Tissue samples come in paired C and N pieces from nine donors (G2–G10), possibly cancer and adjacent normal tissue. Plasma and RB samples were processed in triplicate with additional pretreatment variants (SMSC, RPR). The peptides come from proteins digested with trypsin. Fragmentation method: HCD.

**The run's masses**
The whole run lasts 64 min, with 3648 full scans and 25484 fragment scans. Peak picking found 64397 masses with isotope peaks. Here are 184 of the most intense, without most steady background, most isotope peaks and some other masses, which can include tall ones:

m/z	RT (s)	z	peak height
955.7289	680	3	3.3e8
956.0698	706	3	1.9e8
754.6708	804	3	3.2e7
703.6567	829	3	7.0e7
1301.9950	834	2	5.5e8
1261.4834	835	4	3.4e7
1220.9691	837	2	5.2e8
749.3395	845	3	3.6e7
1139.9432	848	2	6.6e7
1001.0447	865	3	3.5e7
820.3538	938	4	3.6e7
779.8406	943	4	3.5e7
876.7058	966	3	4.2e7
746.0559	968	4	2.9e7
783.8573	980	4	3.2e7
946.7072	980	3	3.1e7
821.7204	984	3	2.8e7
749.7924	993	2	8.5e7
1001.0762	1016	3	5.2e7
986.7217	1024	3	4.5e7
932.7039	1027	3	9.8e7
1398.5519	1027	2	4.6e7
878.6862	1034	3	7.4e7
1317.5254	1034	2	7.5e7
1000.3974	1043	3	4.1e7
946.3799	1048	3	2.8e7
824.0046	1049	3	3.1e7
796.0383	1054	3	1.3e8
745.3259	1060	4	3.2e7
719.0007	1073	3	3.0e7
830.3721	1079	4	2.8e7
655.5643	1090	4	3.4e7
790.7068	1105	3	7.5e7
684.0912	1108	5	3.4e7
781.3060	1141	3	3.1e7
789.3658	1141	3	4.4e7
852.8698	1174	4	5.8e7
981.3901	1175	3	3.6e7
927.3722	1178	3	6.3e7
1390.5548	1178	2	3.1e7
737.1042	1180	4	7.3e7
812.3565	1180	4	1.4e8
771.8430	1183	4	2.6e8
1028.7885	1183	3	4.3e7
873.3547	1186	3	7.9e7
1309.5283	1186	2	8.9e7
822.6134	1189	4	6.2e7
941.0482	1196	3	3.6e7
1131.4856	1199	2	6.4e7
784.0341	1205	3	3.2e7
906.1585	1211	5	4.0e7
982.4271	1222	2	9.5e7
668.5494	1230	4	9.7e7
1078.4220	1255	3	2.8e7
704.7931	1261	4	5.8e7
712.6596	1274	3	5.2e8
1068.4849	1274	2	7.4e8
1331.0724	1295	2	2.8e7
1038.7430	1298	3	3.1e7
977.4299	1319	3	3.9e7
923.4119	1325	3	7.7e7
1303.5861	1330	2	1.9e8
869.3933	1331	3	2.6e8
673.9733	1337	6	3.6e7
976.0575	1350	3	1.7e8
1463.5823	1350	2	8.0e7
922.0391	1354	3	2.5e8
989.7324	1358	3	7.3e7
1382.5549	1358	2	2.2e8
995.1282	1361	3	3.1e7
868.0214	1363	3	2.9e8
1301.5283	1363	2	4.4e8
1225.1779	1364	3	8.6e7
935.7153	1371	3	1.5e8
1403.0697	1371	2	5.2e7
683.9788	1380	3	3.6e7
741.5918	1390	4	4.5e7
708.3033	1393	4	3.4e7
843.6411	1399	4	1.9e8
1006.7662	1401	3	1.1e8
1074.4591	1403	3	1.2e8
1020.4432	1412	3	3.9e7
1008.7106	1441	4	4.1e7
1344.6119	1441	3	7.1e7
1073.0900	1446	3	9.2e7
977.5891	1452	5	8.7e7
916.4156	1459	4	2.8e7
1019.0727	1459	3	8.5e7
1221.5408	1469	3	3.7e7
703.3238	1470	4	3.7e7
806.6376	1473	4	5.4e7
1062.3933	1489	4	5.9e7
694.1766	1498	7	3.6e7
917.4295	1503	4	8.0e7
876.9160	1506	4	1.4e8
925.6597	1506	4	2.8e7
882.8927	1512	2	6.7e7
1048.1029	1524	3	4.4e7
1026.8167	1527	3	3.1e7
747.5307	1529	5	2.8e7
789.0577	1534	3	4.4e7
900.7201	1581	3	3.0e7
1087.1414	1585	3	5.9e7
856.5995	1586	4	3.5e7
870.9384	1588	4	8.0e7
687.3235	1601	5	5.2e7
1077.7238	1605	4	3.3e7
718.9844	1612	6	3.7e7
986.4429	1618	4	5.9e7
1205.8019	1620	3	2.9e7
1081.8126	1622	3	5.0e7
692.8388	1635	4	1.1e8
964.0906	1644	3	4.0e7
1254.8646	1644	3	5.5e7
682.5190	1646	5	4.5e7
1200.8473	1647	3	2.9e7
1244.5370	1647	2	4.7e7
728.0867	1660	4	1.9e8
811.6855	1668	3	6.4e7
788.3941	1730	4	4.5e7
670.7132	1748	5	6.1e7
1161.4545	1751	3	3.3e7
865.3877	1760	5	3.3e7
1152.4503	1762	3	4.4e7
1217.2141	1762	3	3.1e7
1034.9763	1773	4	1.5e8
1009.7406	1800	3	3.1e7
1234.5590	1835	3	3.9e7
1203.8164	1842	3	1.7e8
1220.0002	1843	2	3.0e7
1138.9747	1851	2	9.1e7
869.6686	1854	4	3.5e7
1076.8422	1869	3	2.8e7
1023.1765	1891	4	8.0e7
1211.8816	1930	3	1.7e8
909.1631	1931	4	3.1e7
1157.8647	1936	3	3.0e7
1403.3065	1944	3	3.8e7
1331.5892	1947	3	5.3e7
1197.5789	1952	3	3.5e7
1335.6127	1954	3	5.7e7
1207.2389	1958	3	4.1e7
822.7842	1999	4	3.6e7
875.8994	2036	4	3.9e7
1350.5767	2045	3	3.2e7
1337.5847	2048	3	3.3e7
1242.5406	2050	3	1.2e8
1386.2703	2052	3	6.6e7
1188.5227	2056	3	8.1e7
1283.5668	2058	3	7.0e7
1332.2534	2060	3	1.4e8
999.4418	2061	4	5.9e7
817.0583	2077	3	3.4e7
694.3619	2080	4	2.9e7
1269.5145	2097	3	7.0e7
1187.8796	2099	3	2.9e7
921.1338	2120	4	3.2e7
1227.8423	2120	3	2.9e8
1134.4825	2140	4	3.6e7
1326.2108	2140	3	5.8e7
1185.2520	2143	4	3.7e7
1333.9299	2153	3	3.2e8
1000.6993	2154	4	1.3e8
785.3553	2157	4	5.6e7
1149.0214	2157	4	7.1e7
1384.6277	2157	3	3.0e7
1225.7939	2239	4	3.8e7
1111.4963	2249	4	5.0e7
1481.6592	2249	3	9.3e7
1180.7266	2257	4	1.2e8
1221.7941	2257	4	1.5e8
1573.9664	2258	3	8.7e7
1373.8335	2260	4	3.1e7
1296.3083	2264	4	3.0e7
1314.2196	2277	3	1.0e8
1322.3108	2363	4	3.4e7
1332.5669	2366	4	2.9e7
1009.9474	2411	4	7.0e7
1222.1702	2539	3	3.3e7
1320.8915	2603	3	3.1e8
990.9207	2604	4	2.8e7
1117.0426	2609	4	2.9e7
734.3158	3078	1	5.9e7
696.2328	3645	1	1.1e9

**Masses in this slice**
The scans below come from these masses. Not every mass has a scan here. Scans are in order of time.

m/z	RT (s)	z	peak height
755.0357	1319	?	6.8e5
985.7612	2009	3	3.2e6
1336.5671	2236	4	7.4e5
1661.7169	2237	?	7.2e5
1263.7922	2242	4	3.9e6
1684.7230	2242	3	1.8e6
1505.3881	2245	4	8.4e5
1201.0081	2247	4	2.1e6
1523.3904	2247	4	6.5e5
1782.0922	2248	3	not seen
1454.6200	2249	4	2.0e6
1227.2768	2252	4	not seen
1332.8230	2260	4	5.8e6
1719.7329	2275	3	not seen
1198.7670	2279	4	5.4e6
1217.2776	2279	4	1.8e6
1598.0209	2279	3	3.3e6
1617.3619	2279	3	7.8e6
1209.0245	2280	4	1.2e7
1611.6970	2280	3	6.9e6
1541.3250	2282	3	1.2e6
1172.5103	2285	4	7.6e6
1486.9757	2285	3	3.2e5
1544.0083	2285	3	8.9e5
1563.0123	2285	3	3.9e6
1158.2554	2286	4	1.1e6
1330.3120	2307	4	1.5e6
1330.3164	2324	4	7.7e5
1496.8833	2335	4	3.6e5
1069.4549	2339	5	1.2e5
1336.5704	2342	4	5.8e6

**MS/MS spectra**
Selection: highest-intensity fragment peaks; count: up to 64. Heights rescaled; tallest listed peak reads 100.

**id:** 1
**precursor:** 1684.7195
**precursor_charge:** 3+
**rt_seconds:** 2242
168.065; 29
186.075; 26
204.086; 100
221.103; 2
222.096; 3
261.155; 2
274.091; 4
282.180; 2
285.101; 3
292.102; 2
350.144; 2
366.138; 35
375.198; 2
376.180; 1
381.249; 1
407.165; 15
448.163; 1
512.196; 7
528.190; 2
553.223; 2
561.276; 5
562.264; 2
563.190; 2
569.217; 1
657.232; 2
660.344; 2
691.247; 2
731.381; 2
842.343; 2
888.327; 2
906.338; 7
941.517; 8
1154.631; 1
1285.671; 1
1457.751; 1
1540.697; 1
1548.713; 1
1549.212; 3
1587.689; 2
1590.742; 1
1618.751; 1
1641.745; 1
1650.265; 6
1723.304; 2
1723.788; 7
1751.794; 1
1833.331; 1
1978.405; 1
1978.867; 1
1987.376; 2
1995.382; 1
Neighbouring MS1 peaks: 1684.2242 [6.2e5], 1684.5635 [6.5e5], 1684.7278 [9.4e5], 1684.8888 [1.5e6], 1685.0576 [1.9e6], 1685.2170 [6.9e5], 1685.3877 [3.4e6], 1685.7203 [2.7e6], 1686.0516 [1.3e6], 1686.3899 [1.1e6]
What each peak is: 204.09 (HexNAc oxonium); 366.14 (HexHexNAc oxonium); 168.07 (HexNAc-2H2O oxonium); 186.08 (HexNAc-H2O oxonium); 941.52 (y(9)+); 512.20 (HexHexNAcFuc oxonium); 906.34 (b(7)+); 1650.27 (Y1++); 561.28 (y(5)+); 1549.21 (Y0++ isotope); 285.10 (b(2)+); 375.20 (y(4)+); 261.16 (y(3)+); 528.19 (Hex2HexNAc oxonium); 731.38 (y(7)+); 282.18 (int. PIA); 888.33 (b(7)-H2O+); 221.10 (b(2)-CH4SO+); 660.34 (y(6)+); 842.34 (b(7)-CH4SO+); 563.19 (b(4)+); 691.25 (b(5)+); 381.25 (int. VPIA); 448.16 (b(3)+); 1457.75 (y(14)+); 1285.67 (y(12)+); 1154.63 (y(11)+); 1548.71 (Y0++); 1751.79 (Y2++)
Peptide call: M(+15.99)HYDQSQPPYYNVTAMNVPIAVWNGGK, glycosylated (about 1956 Da of glycan, composition uncertain) (strong, 90%)

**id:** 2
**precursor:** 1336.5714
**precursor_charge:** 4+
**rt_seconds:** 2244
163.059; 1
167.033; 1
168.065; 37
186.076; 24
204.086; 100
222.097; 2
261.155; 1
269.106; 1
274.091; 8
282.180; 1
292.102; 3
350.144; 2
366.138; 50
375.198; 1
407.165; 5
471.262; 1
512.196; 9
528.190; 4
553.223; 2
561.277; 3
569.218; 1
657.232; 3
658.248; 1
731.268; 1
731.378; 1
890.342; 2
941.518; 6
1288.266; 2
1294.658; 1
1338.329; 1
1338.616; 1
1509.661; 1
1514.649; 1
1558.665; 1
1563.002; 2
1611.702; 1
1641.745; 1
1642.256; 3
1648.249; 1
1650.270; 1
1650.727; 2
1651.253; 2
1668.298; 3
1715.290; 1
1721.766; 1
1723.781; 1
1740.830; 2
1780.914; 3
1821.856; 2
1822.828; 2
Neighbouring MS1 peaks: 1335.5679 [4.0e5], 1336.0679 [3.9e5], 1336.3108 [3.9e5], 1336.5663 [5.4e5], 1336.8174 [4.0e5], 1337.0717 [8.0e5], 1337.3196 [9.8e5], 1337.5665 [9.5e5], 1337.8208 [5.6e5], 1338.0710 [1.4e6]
What each peak is: 204.09 (HexNAc oxonium); 366.14 (HexHexNAc oxonium); 168.07 (HexNAc-2H2O oxonium); 186.08 (HexNAc-H2O oxonium); 512.20 (HexHexNAcFuc oxonium); 274.09 (NeuAc-H2O oxonium); 941.52 (y(9)+); 528.19 (Hex2HexNAc oxonium); 657.23 (HexHexNAcNeuAc oxonium); 292.10 (NeuAc oxonium); 1642.26 (Y1++); 561.28 (y(5)+); 890.34 (b(7)+); 261.16 (y(3)+); 375.20 (y(4)+); 1715.29 (Y1+Fuc++); 269.11 (b(2)+); 282.18 (int. PIA); 731.38 (y(7)+); 471.26 (y(9)++)
Peptide call: MHYDQSQPPYYN(+2262.81)VTAMNVPIAVWNGGK (strong, 90%)

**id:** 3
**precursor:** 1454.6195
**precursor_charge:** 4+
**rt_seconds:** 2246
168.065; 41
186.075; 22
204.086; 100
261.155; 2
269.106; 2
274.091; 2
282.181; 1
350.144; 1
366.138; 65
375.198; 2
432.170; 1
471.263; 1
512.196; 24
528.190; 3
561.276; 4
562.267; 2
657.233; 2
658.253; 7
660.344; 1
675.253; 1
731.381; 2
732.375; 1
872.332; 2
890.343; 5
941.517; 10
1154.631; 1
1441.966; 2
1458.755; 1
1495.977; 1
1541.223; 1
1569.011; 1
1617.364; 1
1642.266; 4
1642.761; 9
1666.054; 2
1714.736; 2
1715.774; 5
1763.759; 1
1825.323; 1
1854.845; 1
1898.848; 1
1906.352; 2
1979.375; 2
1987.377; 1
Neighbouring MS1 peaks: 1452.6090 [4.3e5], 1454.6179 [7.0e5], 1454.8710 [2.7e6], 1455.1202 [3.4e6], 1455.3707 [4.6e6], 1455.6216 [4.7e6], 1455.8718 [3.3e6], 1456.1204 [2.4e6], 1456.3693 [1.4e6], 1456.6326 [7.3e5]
What each peak is: none made
Peptide call: no reliable match

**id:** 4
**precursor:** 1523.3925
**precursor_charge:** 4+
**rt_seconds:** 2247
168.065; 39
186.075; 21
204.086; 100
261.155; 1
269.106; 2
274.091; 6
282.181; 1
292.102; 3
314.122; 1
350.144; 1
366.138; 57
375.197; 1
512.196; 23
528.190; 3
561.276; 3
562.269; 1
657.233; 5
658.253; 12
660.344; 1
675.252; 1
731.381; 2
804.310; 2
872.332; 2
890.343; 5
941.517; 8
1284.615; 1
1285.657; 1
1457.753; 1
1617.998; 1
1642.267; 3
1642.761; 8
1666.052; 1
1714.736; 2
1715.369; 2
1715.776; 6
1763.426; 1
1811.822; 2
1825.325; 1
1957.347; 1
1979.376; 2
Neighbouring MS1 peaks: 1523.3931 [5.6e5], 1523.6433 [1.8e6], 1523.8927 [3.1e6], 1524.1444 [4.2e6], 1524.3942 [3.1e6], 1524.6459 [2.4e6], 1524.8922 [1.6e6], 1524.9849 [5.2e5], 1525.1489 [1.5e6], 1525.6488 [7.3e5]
What each peak is: none made
Peptide call: unassigned

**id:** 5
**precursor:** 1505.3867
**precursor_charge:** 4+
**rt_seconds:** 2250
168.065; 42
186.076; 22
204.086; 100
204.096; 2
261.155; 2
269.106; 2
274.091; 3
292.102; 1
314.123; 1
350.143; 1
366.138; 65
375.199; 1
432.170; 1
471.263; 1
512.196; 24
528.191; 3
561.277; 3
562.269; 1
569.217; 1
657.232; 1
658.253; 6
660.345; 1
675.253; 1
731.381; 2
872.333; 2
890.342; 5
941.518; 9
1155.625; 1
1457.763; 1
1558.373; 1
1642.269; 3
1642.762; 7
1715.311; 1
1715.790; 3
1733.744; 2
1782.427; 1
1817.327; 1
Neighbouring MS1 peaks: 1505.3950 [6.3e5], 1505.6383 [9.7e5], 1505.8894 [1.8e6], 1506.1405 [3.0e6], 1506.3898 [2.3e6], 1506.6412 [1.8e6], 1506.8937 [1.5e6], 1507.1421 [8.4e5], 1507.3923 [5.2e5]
What each peak is: none made
Peptide call: unassigned

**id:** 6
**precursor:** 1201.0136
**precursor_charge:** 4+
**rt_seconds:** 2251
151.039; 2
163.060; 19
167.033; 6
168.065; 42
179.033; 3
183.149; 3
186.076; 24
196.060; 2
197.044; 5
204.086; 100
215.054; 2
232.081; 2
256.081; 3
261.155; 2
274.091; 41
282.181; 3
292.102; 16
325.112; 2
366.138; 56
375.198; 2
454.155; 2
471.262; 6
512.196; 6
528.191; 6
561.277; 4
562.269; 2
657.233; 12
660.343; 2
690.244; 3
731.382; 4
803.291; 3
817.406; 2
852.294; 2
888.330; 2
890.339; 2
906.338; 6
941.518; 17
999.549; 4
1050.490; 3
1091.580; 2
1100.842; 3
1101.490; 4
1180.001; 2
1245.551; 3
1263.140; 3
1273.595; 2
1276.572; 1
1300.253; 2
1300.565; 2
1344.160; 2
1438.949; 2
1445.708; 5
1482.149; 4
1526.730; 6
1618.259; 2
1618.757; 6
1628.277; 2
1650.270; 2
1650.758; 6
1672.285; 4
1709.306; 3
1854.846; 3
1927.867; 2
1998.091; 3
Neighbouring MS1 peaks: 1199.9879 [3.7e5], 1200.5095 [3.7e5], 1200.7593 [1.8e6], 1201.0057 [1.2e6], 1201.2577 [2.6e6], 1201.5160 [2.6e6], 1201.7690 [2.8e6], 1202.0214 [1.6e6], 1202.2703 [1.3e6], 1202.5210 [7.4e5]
What each peak is: none made
Peptide call: unassigned

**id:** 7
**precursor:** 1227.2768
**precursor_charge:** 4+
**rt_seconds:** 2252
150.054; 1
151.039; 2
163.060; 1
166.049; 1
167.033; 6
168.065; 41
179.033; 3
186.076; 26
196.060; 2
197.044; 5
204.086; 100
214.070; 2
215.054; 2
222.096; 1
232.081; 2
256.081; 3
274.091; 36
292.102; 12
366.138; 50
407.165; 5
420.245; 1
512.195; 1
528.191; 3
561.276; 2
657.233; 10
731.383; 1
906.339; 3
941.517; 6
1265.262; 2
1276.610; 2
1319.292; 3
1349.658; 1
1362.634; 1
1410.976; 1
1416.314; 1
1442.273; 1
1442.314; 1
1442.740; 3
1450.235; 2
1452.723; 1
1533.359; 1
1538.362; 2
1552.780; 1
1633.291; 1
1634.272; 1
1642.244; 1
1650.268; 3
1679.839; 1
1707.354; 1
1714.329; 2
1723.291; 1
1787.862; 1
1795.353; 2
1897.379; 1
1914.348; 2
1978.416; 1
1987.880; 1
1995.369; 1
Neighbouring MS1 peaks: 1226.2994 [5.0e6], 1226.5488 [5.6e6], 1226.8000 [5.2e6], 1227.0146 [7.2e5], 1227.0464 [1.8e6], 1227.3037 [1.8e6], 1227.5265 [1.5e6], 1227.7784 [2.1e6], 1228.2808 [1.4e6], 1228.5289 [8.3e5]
What each peak is: none made
Peptide call: no peptide assigned

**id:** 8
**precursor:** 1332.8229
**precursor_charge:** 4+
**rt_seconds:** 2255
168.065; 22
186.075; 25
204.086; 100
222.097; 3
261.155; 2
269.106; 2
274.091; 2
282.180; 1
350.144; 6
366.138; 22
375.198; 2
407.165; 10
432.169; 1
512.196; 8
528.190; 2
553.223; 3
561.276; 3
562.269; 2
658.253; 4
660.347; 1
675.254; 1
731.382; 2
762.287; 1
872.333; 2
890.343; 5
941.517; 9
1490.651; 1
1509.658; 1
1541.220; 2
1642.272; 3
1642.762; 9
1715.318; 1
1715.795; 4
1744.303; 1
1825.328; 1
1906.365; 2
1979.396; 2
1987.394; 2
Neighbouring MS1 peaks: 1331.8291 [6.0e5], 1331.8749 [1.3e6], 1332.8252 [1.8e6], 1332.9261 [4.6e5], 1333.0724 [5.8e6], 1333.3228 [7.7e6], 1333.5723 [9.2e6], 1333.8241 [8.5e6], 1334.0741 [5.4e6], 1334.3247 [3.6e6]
What each peak is: none made
Peptide call: unknown

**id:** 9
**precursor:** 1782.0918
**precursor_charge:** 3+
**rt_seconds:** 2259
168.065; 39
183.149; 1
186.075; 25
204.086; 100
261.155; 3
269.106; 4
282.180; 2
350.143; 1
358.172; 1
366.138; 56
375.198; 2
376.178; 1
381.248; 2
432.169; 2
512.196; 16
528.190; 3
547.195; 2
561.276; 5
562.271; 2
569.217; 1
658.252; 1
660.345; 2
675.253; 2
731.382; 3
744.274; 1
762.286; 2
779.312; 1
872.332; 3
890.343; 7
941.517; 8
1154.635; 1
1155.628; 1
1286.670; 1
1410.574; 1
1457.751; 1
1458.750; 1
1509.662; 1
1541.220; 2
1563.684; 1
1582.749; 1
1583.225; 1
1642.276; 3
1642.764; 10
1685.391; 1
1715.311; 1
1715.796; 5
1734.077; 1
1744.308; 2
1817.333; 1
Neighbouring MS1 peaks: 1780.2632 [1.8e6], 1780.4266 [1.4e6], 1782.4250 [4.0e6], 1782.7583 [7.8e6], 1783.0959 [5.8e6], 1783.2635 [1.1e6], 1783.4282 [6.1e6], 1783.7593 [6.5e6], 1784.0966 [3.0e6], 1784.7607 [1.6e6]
What each peak is: none made
Peptide call: unidentified

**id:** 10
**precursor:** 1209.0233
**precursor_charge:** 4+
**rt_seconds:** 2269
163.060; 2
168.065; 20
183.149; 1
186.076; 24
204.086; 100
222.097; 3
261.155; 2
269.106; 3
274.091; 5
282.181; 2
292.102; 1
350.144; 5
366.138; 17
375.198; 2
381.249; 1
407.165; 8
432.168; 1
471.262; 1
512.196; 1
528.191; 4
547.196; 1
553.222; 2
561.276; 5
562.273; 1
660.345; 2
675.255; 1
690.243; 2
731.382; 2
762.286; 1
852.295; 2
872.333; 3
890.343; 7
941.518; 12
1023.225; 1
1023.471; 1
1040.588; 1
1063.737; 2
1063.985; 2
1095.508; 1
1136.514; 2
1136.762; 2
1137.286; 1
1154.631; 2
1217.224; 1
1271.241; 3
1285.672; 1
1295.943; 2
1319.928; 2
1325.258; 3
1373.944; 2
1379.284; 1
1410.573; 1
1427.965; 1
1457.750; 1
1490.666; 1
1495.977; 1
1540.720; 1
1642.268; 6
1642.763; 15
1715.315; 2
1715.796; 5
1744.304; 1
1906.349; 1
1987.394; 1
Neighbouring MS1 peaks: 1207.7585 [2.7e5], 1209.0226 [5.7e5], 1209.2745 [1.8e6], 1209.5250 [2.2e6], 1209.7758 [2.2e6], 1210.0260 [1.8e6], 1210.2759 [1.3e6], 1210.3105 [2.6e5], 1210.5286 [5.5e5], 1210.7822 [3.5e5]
What each peak is: 204.09 (HexNAc oxonium); 186.08 (HexNAc-H2O oxonium); 168.07 (HexNAc-2H2O oxonium); 366.14 (HexHexNAc oxonium); 1642.76 (Y1++ isotope); 941.52 (y(9)+); 890.34 (b(7)+); 1642.27 (Y1++); 561.28 (y(5)+); 528.19 (Hex2HexNAc oxonium); 269.11 (b(2)+); 872.33 (b(7)-H2O+); 731.38 (y(7)+); 375.20 (y(4)+); 261.16 (y(3)+); 282.18 (int. PIA); 660.35 (y(6)+); 1154.63 (y(11)+); 432.17 (b(3)+); 1457.75 (y(14)+); 675.26 (b(5)+); 1540.72 (Y0++); 547.20 (b(4)+); 1285.67 (y(12)+); 471.26 (y(9)++); 762.29 (b(6)+); 1410.57 (b(11)+); 512.20 (HexHexNAcFuc oxonium); 1040.59 (y(10)+); 381.25 (int. VPIA)
Peptide call: MHYDQSQPPYYNVTAMNVPIAVWNGGK plus an N-glycan near 1753 Da; its composition is open (strong, 90%)

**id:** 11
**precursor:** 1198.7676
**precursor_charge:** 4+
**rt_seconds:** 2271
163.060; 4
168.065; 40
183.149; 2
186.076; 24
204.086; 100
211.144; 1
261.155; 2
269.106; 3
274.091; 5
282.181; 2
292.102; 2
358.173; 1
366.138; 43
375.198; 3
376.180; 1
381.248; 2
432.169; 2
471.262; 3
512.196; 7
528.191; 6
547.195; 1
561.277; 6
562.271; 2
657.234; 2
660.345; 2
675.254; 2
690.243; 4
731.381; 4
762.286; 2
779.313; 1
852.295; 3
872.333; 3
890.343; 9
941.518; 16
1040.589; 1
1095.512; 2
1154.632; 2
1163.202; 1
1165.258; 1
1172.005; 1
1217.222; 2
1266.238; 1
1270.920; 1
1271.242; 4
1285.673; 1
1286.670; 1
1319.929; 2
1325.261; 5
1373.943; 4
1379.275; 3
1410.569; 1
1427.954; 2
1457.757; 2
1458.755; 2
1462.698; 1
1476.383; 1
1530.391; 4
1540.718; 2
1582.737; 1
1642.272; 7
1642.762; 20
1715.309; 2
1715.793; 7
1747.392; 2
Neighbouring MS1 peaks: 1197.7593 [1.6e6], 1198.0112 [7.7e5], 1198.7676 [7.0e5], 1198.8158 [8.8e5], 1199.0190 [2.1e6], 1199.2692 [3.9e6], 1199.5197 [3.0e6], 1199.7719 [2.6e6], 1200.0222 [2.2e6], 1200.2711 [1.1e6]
What each peak is: 204.09 (HexNAc oxonium); 366.14 (HexHexNAc oxonium); 168.07 (HexNAc-2H2O oxonium); 186.08 (HexNAc-H2O oxonium); 1642.76 (Y1++ isotope); 941.52 (y(9)+); 890.34 (b(7)+); 1642.27 (Y1++); 512.20 (HexHexNAcFuc oxonium); 528.19 (Hex2HexNAc oxonium); 561.28 (y(5)+); 731.38 (y(7)+); 872.33 (b(7)-H2O+); 269.11 (b(2)+); 471.26 (y(9)++); 375.20 (y(4)+); 261.16 (y(3)+); 282.18 (int. PIA); 660.35 (y(6)+); 183.15 (int. PI-CO); 432.17 (b(3)+); 1458.76 (y(14)+ isotope); 675.25 (b(5)+); 1154.63 (y(11)+); 1457.76 (y(14)+); 762.29 (b(6)+); 381.25 (int. VPIA); 1540.72 (Y0++); 1040.59 (y(10)+); 1286.67 (y(12)+ isotope); 547.20 (b(4)+); 1285.67 (y(12)+); 1410.57 (b(11)+); 211.14 (int. PI); 358.17 (y(4)-NH3+)
Peptide call: MHYDQSQPPYYNVTAMNVPIAVWNGGK, glycosylated (about 1712 Da of glycan, composition uncertain) (strong, 90%)

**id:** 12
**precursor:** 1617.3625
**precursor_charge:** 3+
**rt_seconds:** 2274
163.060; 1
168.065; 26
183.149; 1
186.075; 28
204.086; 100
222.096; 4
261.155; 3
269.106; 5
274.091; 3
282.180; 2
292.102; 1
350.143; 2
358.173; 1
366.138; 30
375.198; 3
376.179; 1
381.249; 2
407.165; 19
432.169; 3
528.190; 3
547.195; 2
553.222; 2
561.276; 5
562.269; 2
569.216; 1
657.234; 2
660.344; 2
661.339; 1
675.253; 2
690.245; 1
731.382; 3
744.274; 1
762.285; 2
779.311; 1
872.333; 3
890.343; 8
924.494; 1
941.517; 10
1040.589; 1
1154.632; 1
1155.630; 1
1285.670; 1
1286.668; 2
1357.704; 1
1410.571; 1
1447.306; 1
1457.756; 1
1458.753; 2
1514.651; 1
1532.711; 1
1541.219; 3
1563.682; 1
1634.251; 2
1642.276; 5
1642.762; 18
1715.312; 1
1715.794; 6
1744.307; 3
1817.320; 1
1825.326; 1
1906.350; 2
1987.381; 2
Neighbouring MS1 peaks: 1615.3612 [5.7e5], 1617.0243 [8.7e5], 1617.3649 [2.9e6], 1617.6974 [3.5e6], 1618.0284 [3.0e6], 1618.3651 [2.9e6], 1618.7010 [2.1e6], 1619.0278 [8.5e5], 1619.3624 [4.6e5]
What each peak is: none made
Peptide call: unknown

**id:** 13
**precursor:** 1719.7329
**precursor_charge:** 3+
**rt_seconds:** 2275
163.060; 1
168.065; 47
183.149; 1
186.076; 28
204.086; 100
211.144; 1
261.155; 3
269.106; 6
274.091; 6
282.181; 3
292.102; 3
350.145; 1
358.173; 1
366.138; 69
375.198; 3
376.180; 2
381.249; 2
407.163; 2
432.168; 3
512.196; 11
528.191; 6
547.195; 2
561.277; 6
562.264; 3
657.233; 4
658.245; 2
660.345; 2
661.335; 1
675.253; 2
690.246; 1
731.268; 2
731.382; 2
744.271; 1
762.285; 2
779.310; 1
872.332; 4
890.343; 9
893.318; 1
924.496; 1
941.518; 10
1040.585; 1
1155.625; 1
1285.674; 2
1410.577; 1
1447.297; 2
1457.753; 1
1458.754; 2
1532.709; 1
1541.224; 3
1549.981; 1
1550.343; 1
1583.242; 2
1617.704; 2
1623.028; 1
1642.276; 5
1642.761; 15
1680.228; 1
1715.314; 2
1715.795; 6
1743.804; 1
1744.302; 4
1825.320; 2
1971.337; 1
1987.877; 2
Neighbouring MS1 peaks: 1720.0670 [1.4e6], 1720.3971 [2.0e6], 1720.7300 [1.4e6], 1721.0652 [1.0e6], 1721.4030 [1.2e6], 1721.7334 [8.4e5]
What each peak is: none made
Peptide call: none found

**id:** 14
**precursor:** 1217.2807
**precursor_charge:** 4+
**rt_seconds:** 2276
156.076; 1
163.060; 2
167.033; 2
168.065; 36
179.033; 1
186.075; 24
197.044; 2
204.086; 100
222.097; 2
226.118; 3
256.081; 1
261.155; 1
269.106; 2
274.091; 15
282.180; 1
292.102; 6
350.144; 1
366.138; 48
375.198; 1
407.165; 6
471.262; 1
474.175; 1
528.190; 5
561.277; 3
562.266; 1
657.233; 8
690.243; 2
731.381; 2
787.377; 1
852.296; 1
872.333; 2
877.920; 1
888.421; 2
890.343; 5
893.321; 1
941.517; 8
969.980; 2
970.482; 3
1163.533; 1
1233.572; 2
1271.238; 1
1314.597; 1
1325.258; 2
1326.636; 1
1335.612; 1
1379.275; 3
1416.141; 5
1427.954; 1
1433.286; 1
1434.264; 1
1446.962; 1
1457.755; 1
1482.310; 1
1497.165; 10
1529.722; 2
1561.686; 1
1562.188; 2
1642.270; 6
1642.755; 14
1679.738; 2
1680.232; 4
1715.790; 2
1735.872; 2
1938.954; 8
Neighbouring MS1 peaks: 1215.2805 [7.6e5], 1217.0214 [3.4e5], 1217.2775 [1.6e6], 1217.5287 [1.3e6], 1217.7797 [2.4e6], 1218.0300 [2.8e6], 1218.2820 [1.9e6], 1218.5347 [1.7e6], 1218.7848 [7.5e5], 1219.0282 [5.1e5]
What each peak is: none made
Peptide call: no confident match

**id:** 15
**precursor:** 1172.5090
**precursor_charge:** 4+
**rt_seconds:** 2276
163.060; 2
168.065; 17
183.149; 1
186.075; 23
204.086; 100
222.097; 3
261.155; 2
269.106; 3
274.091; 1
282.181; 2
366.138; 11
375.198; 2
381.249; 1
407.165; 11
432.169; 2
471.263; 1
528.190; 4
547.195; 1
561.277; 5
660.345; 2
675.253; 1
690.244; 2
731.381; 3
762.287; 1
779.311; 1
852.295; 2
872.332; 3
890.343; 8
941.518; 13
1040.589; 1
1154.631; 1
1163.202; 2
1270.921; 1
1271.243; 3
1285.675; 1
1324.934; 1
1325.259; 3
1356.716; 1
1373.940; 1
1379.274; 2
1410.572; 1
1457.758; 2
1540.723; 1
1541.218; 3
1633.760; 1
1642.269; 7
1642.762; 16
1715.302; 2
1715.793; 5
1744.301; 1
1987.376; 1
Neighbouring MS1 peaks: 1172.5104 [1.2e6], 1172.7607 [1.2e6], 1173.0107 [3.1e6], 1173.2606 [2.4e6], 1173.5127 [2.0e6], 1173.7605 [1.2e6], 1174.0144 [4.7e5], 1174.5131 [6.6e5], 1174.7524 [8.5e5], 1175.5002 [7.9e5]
What each peak is: 204.09 (HexNAc oxonium); 186.08 (HexNAc-H2O oxonium); 168.07 (HexNAc-2H2O oxonium); 1642.76 (Y1++ isotope); 941.52 (y(9)+); 366.14 (HexHexNAc oxonium); 890.34 (b(7)+); 1642.27 (Y1++); 1715.79 (Y1+Fuc++ isotope); 561.28 (y(5)+); 528.19 (Hex2HexNAc oxonium); 872.33 (b(7)-H2O+); 269.11 (b(2)+); 1541.22 (Y0++ isotope); 731.38 (y(7)+); 1715.30 (Y1+Fuc++); 261.16 (y(3)+); 375.20 (y(4)+); 282.18 (int. PIA); 660.35 (y(6)+); 432.17 (b(3)+); 1457.76 (y(14)+); 675.25 (b(5)+); 1154.63 (y(11)+); 471.26 (y(9)++); 1285.68 (y(12)+); 381.25 (int. VPIA); 762.29 (b(6)+); 1540.72 (Y0++); 547.20 (b(4)+); 1410.57 (b(11)+); 1040.59 (y(10)+); 1356.72 (y(13)+)
Peptide call: MHYDQSQPPYYN(+1606.59)VTAMNVPIAVWNGGK (strong, 90%)

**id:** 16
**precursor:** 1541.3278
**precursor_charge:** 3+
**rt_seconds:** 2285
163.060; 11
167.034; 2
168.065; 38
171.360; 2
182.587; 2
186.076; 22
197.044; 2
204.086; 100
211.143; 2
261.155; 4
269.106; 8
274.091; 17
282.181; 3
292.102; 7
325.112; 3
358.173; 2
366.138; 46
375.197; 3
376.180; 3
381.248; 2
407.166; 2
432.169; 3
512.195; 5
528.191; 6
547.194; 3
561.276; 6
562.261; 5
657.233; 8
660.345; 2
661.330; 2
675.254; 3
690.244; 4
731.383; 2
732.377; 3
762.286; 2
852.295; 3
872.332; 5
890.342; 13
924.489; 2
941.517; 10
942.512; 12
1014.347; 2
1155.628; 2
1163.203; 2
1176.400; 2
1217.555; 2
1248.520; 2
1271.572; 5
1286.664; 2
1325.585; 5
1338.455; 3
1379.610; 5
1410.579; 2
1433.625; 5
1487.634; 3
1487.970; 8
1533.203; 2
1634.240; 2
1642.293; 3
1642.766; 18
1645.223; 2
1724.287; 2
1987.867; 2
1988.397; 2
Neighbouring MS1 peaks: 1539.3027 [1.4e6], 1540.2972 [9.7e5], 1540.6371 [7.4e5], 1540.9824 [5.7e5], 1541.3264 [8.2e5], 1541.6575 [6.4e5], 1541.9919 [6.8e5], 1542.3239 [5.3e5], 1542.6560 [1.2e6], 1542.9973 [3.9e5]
What each peak is: none made
Peptide call: none found

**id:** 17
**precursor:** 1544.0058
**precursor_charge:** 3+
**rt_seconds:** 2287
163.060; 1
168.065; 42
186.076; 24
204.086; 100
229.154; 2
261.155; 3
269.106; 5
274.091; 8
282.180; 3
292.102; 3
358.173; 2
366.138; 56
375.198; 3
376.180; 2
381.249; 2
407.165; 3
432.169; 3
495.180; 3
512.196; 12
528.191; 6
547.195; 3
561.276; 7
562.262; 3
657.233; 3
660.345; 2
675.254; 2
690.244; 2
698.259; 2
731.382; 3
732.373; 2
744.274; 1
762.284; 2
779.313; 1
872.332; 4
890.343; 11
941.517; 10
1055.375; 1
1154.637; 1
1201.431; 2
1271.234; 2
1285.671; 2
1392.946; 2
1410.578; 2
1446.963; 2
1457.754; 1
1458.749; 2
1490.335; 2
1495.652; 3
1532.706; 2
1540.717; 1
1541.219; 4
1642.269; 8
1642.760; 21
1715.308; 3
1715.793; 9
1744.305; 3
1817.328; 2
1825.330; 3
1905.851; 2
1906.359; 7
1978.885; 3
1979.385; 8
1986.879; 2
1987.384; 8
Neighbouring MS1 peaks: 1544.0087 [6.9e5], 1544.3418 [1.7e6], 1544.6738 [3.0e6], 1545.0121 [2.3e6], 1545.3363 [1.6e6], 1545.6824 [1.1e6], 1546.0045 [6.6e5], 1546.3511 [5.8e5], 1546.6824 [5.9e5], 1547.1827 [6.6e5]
What each peak is: 204.09 (HexNAc oxonium); 366.14 (HexHexNAc oxonium); 168.07 (HexNAc-2H2O oxonium); 186.08 (HexNAc-H2O oxonium); 1642.76 (Y1++ isotope); 512.20 (HexHexNAcFuc oxonium); 890.34 (b(7)+); 941.52 (y(9)+); 1987.38 (Y5++ isotope); 1642.27 (Y1++); 1906.36 (Y4++ isotope); 561.28 (y(5)+); 528.19 (Hex2HexNAc oxonium); 269.11 (b(2)+); 872.33 (b(7)-H2O+); 1541.22 (Y0++ isotope); 261.16 (y(3)+); 432.17 (b(3)+); 282.18 (int. PIA); 375.20 (y(4)+); 547.20 (b(4)+); 731.38 (y(7)+); 762.28 (b(6)+); 675.25 (b(5)+); 1986.88 (Y5++); 1905.85 (Y4++); 660.35 (y(6)+); 1285.67 (y(12)+); 381.25 (int. VPIA); 1458.75 (y(14)+ isotope); 1410.58 (b(11)+); 358.17 (y(4)-NH3+); 1457.75 (y(14)+); 1540.72 (Y0++); 744.27 (b(6)-H2O+); 1154.64 (y(11)+)
Peptide call: MHYDQSQPPYYNVTAMNVPIAVWNGGK carrying about 1550 Da of N-glycan of unsettled composition (strong, 90%)

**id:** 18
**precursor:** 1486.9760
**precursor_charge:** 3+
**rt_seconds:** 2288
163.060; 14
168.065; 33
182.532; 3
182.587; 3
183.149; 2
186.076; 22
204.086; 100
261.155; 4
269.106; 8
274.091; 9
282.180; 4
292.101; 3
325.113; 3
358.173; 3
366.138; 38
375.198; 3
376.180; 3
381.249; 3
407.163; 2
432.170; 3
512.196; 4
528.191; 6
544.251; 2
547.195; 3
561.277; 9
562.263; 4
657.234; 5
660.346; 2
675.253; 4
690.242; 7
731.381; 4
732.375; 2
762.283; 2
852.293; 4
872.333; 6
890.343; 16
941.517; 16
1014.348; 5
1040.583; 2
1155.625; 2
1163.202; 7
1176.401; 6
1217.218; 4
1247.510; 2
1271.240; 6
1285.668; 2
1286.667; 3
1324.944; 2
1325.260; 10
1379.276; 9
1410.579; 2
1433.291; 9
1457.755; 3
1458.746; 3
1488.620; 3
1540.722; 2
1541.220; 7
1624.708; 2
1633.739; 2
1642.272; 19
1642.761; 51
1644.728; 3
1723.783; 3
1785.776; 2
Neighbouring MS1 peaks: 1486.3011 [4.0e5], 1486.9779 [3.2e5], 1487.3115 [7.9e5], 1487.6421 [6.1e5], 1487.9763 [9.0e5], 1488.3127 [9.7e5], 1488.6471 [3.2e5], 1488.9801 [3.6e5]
What each peak is: 204.09 (HexNAc oxonium); 1642.76 (Y1++ isotope); 366.14 (HexHexNAc oxonium); 168.07 (HexNAc-2H2O oxonium); 186.08 (HexNAc-H2O oxonium); 1642.27 (Y1++); 941.52 (y(9)+); 890.34 (b(7)+); 561.28 (y(5)+); 269.11 (b(2)+); 1541.22 (Y0++ isotope); 528.19 (Hex2HexNAc oxonium); 872.33 (b(7)-H2O+); 261.16 (y(3)+); 731.38 (y(7)+); 675.25 (b(5)+); 282.18 (int. PIA); 432.17 (b(3)+); 375.20 (y(4)+); 1458.75 (y(14)+ isotope); 1457.76 (y(14)+); 547.20 (b(4)+); 358.17 (y(4)-NH3+); 381.25 (int. VPIA); 1286.67 (y(12)+ isotope); 1410.58 (b(11)+); 1285.67 (y(12)+); 660.35 (y(6)+); 1040.58 (y(10)+); 1540.72 (Y0++); 762.28 (b(6)+); 1247.51 (b(10)+); 544.25 (y(5)-NH3+)
Peptide call: MHYDQSQPPYYNVTAMNVPIAVWNGGK with an N-glycan of about 1378 Da, composition not settled (strong, 90%)

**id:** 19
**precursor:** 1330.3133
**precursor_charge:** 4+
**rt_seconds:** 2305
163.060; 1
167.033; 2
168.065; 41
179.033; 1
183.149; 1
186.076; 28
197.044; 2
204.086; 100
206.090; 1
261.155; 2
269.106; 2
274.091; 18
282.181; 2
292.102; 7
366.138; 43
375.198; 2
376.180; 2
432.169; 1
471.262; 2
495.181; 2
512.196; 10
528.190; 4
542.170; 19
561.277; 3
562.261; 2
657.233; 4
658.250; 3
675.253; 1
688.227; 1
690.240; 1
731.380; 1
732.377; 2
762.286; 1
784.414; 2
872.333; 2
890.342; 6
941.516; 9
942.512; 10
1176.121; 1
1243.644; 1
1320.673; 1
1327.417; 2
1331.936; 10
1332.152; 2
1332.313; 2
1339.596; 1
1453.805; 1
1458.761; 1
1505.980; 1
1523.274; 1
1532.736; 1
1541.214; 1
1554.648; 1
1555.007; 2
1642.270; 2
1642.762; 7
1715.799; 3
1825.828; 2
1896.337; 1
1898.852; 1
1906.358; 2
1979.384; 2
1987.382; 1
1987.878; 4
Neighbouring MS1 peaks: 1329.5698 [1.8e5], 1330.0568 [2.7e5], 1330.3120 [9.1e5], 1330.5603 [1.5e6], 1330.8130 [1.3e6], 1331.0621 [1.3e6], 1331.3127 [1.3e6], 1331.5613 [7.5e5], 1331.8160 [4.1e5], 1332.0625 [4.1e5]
What each peak is: none made
Peptide call: not identified

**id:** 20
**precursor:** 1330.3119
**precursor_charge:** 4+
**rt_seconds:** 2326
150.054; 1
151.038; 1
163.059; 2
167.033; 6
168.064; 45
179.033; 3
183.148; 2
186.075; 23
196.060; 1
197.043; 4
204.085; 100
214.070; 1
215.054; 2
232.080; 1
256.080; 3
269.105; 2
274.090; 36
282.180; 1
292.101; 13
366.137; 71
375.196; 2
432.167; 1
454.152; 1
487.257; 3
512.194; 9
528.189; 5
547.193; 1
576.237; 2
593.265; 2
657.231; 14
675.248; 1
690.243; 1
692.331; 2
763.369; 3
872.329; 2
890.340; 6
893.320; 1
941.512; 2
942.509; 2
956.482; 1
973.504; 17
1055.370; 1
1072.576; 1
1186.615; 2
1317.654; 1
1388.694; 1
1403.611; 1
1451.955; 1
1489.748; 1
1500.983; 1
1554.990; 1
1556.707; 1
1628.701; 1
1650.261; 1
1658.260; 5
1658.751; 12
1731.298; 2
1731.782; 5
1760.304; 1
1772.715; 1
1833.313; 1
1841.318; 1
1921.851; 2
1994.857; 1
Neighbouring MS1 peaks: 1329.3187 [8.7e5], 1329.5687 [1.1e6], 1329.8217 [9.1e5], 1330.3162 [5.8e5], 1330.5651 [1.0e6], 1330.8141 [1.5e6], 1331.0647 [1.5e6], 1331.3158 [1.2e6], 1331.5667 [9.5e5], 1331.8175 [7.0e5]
What each peak is: 204.09 (HexNAc oxonium); 366.14 (HexHexNAc oxonium); 168.06 (HexNAc-2H2O oxonium); 274.09 (NeuAc-H2O oxonium); 186.08 (HexNAc-H2O oxonium); 657.23 (HexHexNAcNeuAc oxonium); 292.10 (NeuAc oxonium); 512.19 (HexHexNAcFuc oxonium); 890.34 (b(7)+); 528.19 (Hex2HexNAc oxonium); 269.11 (b(2)+); 872.33 (b(7)-H2O+); 942.51 (y(9)+ isotope); 941.51 (y(9)+); 375.20 (y(4)+); 282.18 (int. PIA); 432.17 (b(3)+); 675.25 (b(5)+); 1650.26 (Y1++); 1994.86 (Y5++); 547.19 (b(4)+)
Peptide call: MHYDQSQPPYYN(+2221.79)VTAM(+15.99)NVPIAVWNGGK (strong, 90%)

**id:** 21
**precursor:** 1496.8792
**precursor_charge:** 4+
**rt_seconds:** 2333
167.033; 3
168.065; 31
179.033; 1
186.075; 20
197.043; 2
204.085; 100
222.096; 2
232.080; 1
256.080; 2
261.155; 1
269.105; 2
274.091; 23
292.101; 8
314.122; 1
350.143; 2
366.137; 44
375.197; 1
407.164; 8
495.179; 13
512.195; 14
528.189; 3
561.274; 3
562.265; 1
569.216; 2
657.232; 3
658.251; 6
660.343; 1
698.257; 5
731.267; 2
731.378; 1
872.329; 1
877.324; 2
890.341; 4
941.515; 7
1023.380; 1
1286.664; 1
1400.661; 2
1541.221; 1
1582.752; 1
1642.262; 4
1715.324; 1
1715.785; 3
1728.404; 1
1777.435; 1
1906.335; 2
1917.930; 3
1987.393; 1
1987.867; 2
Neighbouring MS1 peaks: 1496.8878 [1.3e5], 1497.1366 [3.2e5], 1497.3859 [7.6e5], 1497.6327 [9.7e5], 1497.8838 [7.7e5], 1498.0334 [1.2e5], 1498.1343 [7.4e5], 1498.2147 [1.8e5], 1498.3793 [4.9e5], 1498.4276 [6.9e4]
What each peak is: none made
Peptide call: no confident match

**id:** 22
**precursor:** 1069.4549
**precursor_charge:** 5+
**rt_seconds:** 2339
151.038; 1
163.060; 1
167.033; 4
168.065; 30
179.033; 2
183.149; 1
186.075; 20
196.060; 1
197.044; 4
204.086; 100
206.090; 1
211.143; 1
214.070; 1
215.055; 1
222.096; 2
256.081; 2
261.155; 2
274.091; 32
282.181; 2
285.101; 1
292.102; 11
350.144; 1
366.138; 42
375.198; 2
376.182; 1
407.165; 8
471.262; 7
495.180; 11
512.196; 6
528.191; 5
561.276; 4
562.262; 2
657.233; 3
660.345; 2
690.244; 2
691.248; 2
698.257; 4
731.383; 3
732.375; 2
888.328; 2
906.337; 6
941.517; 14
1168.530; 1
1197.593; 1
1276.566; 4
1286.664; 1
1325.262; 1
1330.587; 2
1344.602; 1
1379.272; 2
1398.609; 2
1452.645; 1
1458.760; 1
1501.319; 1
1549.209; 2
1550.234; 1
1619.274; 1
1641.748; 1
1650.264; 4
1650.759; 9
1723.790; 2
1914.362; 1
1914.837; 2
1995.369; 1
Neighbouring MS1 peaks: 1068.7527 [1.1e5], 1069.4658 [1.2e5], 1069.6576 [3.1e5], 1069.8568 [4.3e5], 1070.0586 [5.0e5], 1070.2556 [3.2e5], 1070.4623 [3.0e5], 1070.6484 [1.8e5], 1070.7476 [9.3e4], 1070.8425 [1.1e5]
What each peak is: none made
Peptide call: no reliable match

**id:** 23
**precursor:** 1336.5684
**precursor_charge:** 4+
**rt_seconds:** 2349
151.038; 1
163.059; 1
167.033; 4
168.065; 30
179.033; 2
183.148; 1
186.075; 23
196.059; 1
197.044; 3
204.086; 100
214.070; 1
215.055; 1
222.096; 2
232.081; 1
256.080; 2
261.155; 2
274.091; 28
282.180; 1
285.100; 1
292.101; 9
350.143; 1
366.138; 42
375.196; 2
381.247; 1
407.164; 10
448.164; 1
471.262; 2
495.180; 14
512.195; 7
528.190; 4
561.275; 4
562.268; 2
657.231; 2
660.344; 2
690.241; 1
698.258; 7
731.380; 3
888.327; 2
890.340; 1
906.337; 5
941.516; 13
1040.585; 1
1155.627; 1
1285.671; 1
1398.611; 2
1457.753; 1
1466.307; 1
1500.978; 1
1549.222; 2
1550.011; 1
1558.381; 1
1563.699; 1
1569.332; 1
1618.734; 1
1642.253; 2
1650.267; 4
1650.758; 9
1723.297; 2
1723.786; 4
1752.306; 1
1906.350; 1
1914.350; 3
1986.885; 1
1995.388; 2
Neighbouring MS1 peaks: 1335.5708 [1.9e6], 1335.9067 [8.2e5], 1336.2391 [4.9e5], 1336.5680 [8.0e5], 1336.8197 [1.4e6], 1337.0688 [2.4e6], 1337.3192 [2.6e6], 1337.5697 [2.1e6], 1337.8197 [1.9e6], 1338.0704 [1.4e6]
What each peak is: 204.09 (HexNAc oxonium); 366.14 (HexHexNAc oxonium); 168.07 (HexNAc-2H2O oxonium); 274.09 (NeuAc-H2O oxonium); 186.08 (HexNAc-H2O oxonium); 941.52 (y(9)+); 292.10 (NeuAc oxonium); 1650.76 (Y1++ isotope); 512.20 (HexHexNAcFuc oxonium); 906.34 (b(7)+); 561.28 (y(5)+); 1650.27 (Y1++); 528.19 (Hex2HexNAc oxonium); 1723.79 (Y1+Fuc++ isotope); 731.38 (y(7)+); 657.23 (HexHexNAcNeuAc oxonium); 471.26 (y(9)++); 375.20 (y(4)+); 261.16 (y(3)+); 660.34 (y(6)+); 888.33 (b(7)-H2O+); 1723.30 (Y1+Fuc++); 282.18 (int. PIA); 285.10 (b(2)+); 1040.59 (y(10)+); 1457.75 (y(14)+); 381.25 (int. VPIA); 1285.67 (y(12)+); 448.16 (b(3)+)
Peptide call: M(+15.99)HYDQSQPPYYNVTAMNVPIAVWNGGK with an N-glycan of about 2247 Da, composition not settled (strong, 90%)

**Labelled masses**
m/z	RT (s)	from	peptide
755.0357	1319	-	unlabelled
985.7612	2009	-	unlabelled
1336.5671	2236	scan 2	MHYDQSQPPYYN(+2262.81)VTAMNVPIAVWNGGK
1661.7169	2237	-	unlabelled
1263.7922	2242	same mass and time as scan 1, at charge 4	M(+15.99)HYDQSQPPYYNVTAMNVPIAVWNGGK, glycosylated (about 1956 Da of glycan, composition uncertain)
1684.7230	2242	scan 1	M(+15.99)HYDQSQPPYYNVTAMNVPIAVWNGGK plus an N-glycan near 1956 Da; its composition is open
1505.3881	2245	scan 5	unlabelled
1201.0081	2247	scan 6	unlabelled
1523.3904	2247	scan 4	unlabelled
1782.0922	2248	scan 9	unlabelled
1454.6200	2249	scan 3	unlabelled
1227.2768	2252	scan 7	unlabelled
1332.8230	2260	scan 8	unlabelled
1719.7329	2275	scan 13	unlabelled
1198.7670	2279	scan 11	MHYDQSQPPYYNVTAMNVPIAVWNGGK, glycosylated (about 1712 Da of glycan, composition uncertain)
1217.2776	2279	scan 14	unlabelled
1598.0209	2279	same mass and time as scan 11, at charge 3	MHYDQSQPPYYNVTAMNVPIAVWNGGK carrying about 1712 Da of N-glycan of unsettled composition
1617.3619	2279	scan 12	unlabelled
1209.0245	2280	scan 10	MHYDQSQPPYYNVTAMNVPIAVWNGGK carrying about 1753 Da of N-glycan of unsettled composition
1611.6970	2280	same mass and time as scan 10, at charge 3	MHYDQSQPPYYNVTAMNVPIAVWNGGK carrying about 1753 Da of N-glycan of unsettled composition
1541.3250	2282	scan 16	unlabelled
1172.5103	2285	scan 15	MHYDQSQPPYYN(+1606.59)VTAMNVPIAVWNGGK
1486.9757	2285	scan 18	MHYDQSQPPYYNVTAMNVPIAVWNGGK, glycosylated (about 1378 Da of glycan, composition uncertain)
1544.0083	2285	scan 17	MHYDQSQPPYYNVTAMNVPIAVWNGGK, glycosylated (about 1550 Da of glycan, composition uncertain)
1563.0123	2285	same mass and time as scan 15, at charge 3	MHYDQSQPPYYN(+1606.59)VTAMNVPIAVWNGGK
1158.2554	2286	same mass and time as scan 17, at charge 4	MHYDQSQPPYYNVTAMNVPIAVWNGGK carrying about 1550 Da of N-glycan of unsettled composition
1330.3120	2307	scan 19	unlabelled
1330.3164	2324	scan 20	MHYDQSQPPYYN(+2221.79)VTAM(+15.99)NVPIAVWNGGK
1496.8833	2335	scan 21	unlabelled
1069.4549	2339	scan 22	unlabelled
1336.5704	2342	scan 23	M(+15.99)HYDQSQPPYYNVTAMNVPIAVWNGGK with an N-glycan of about 2247 Da, composition not settled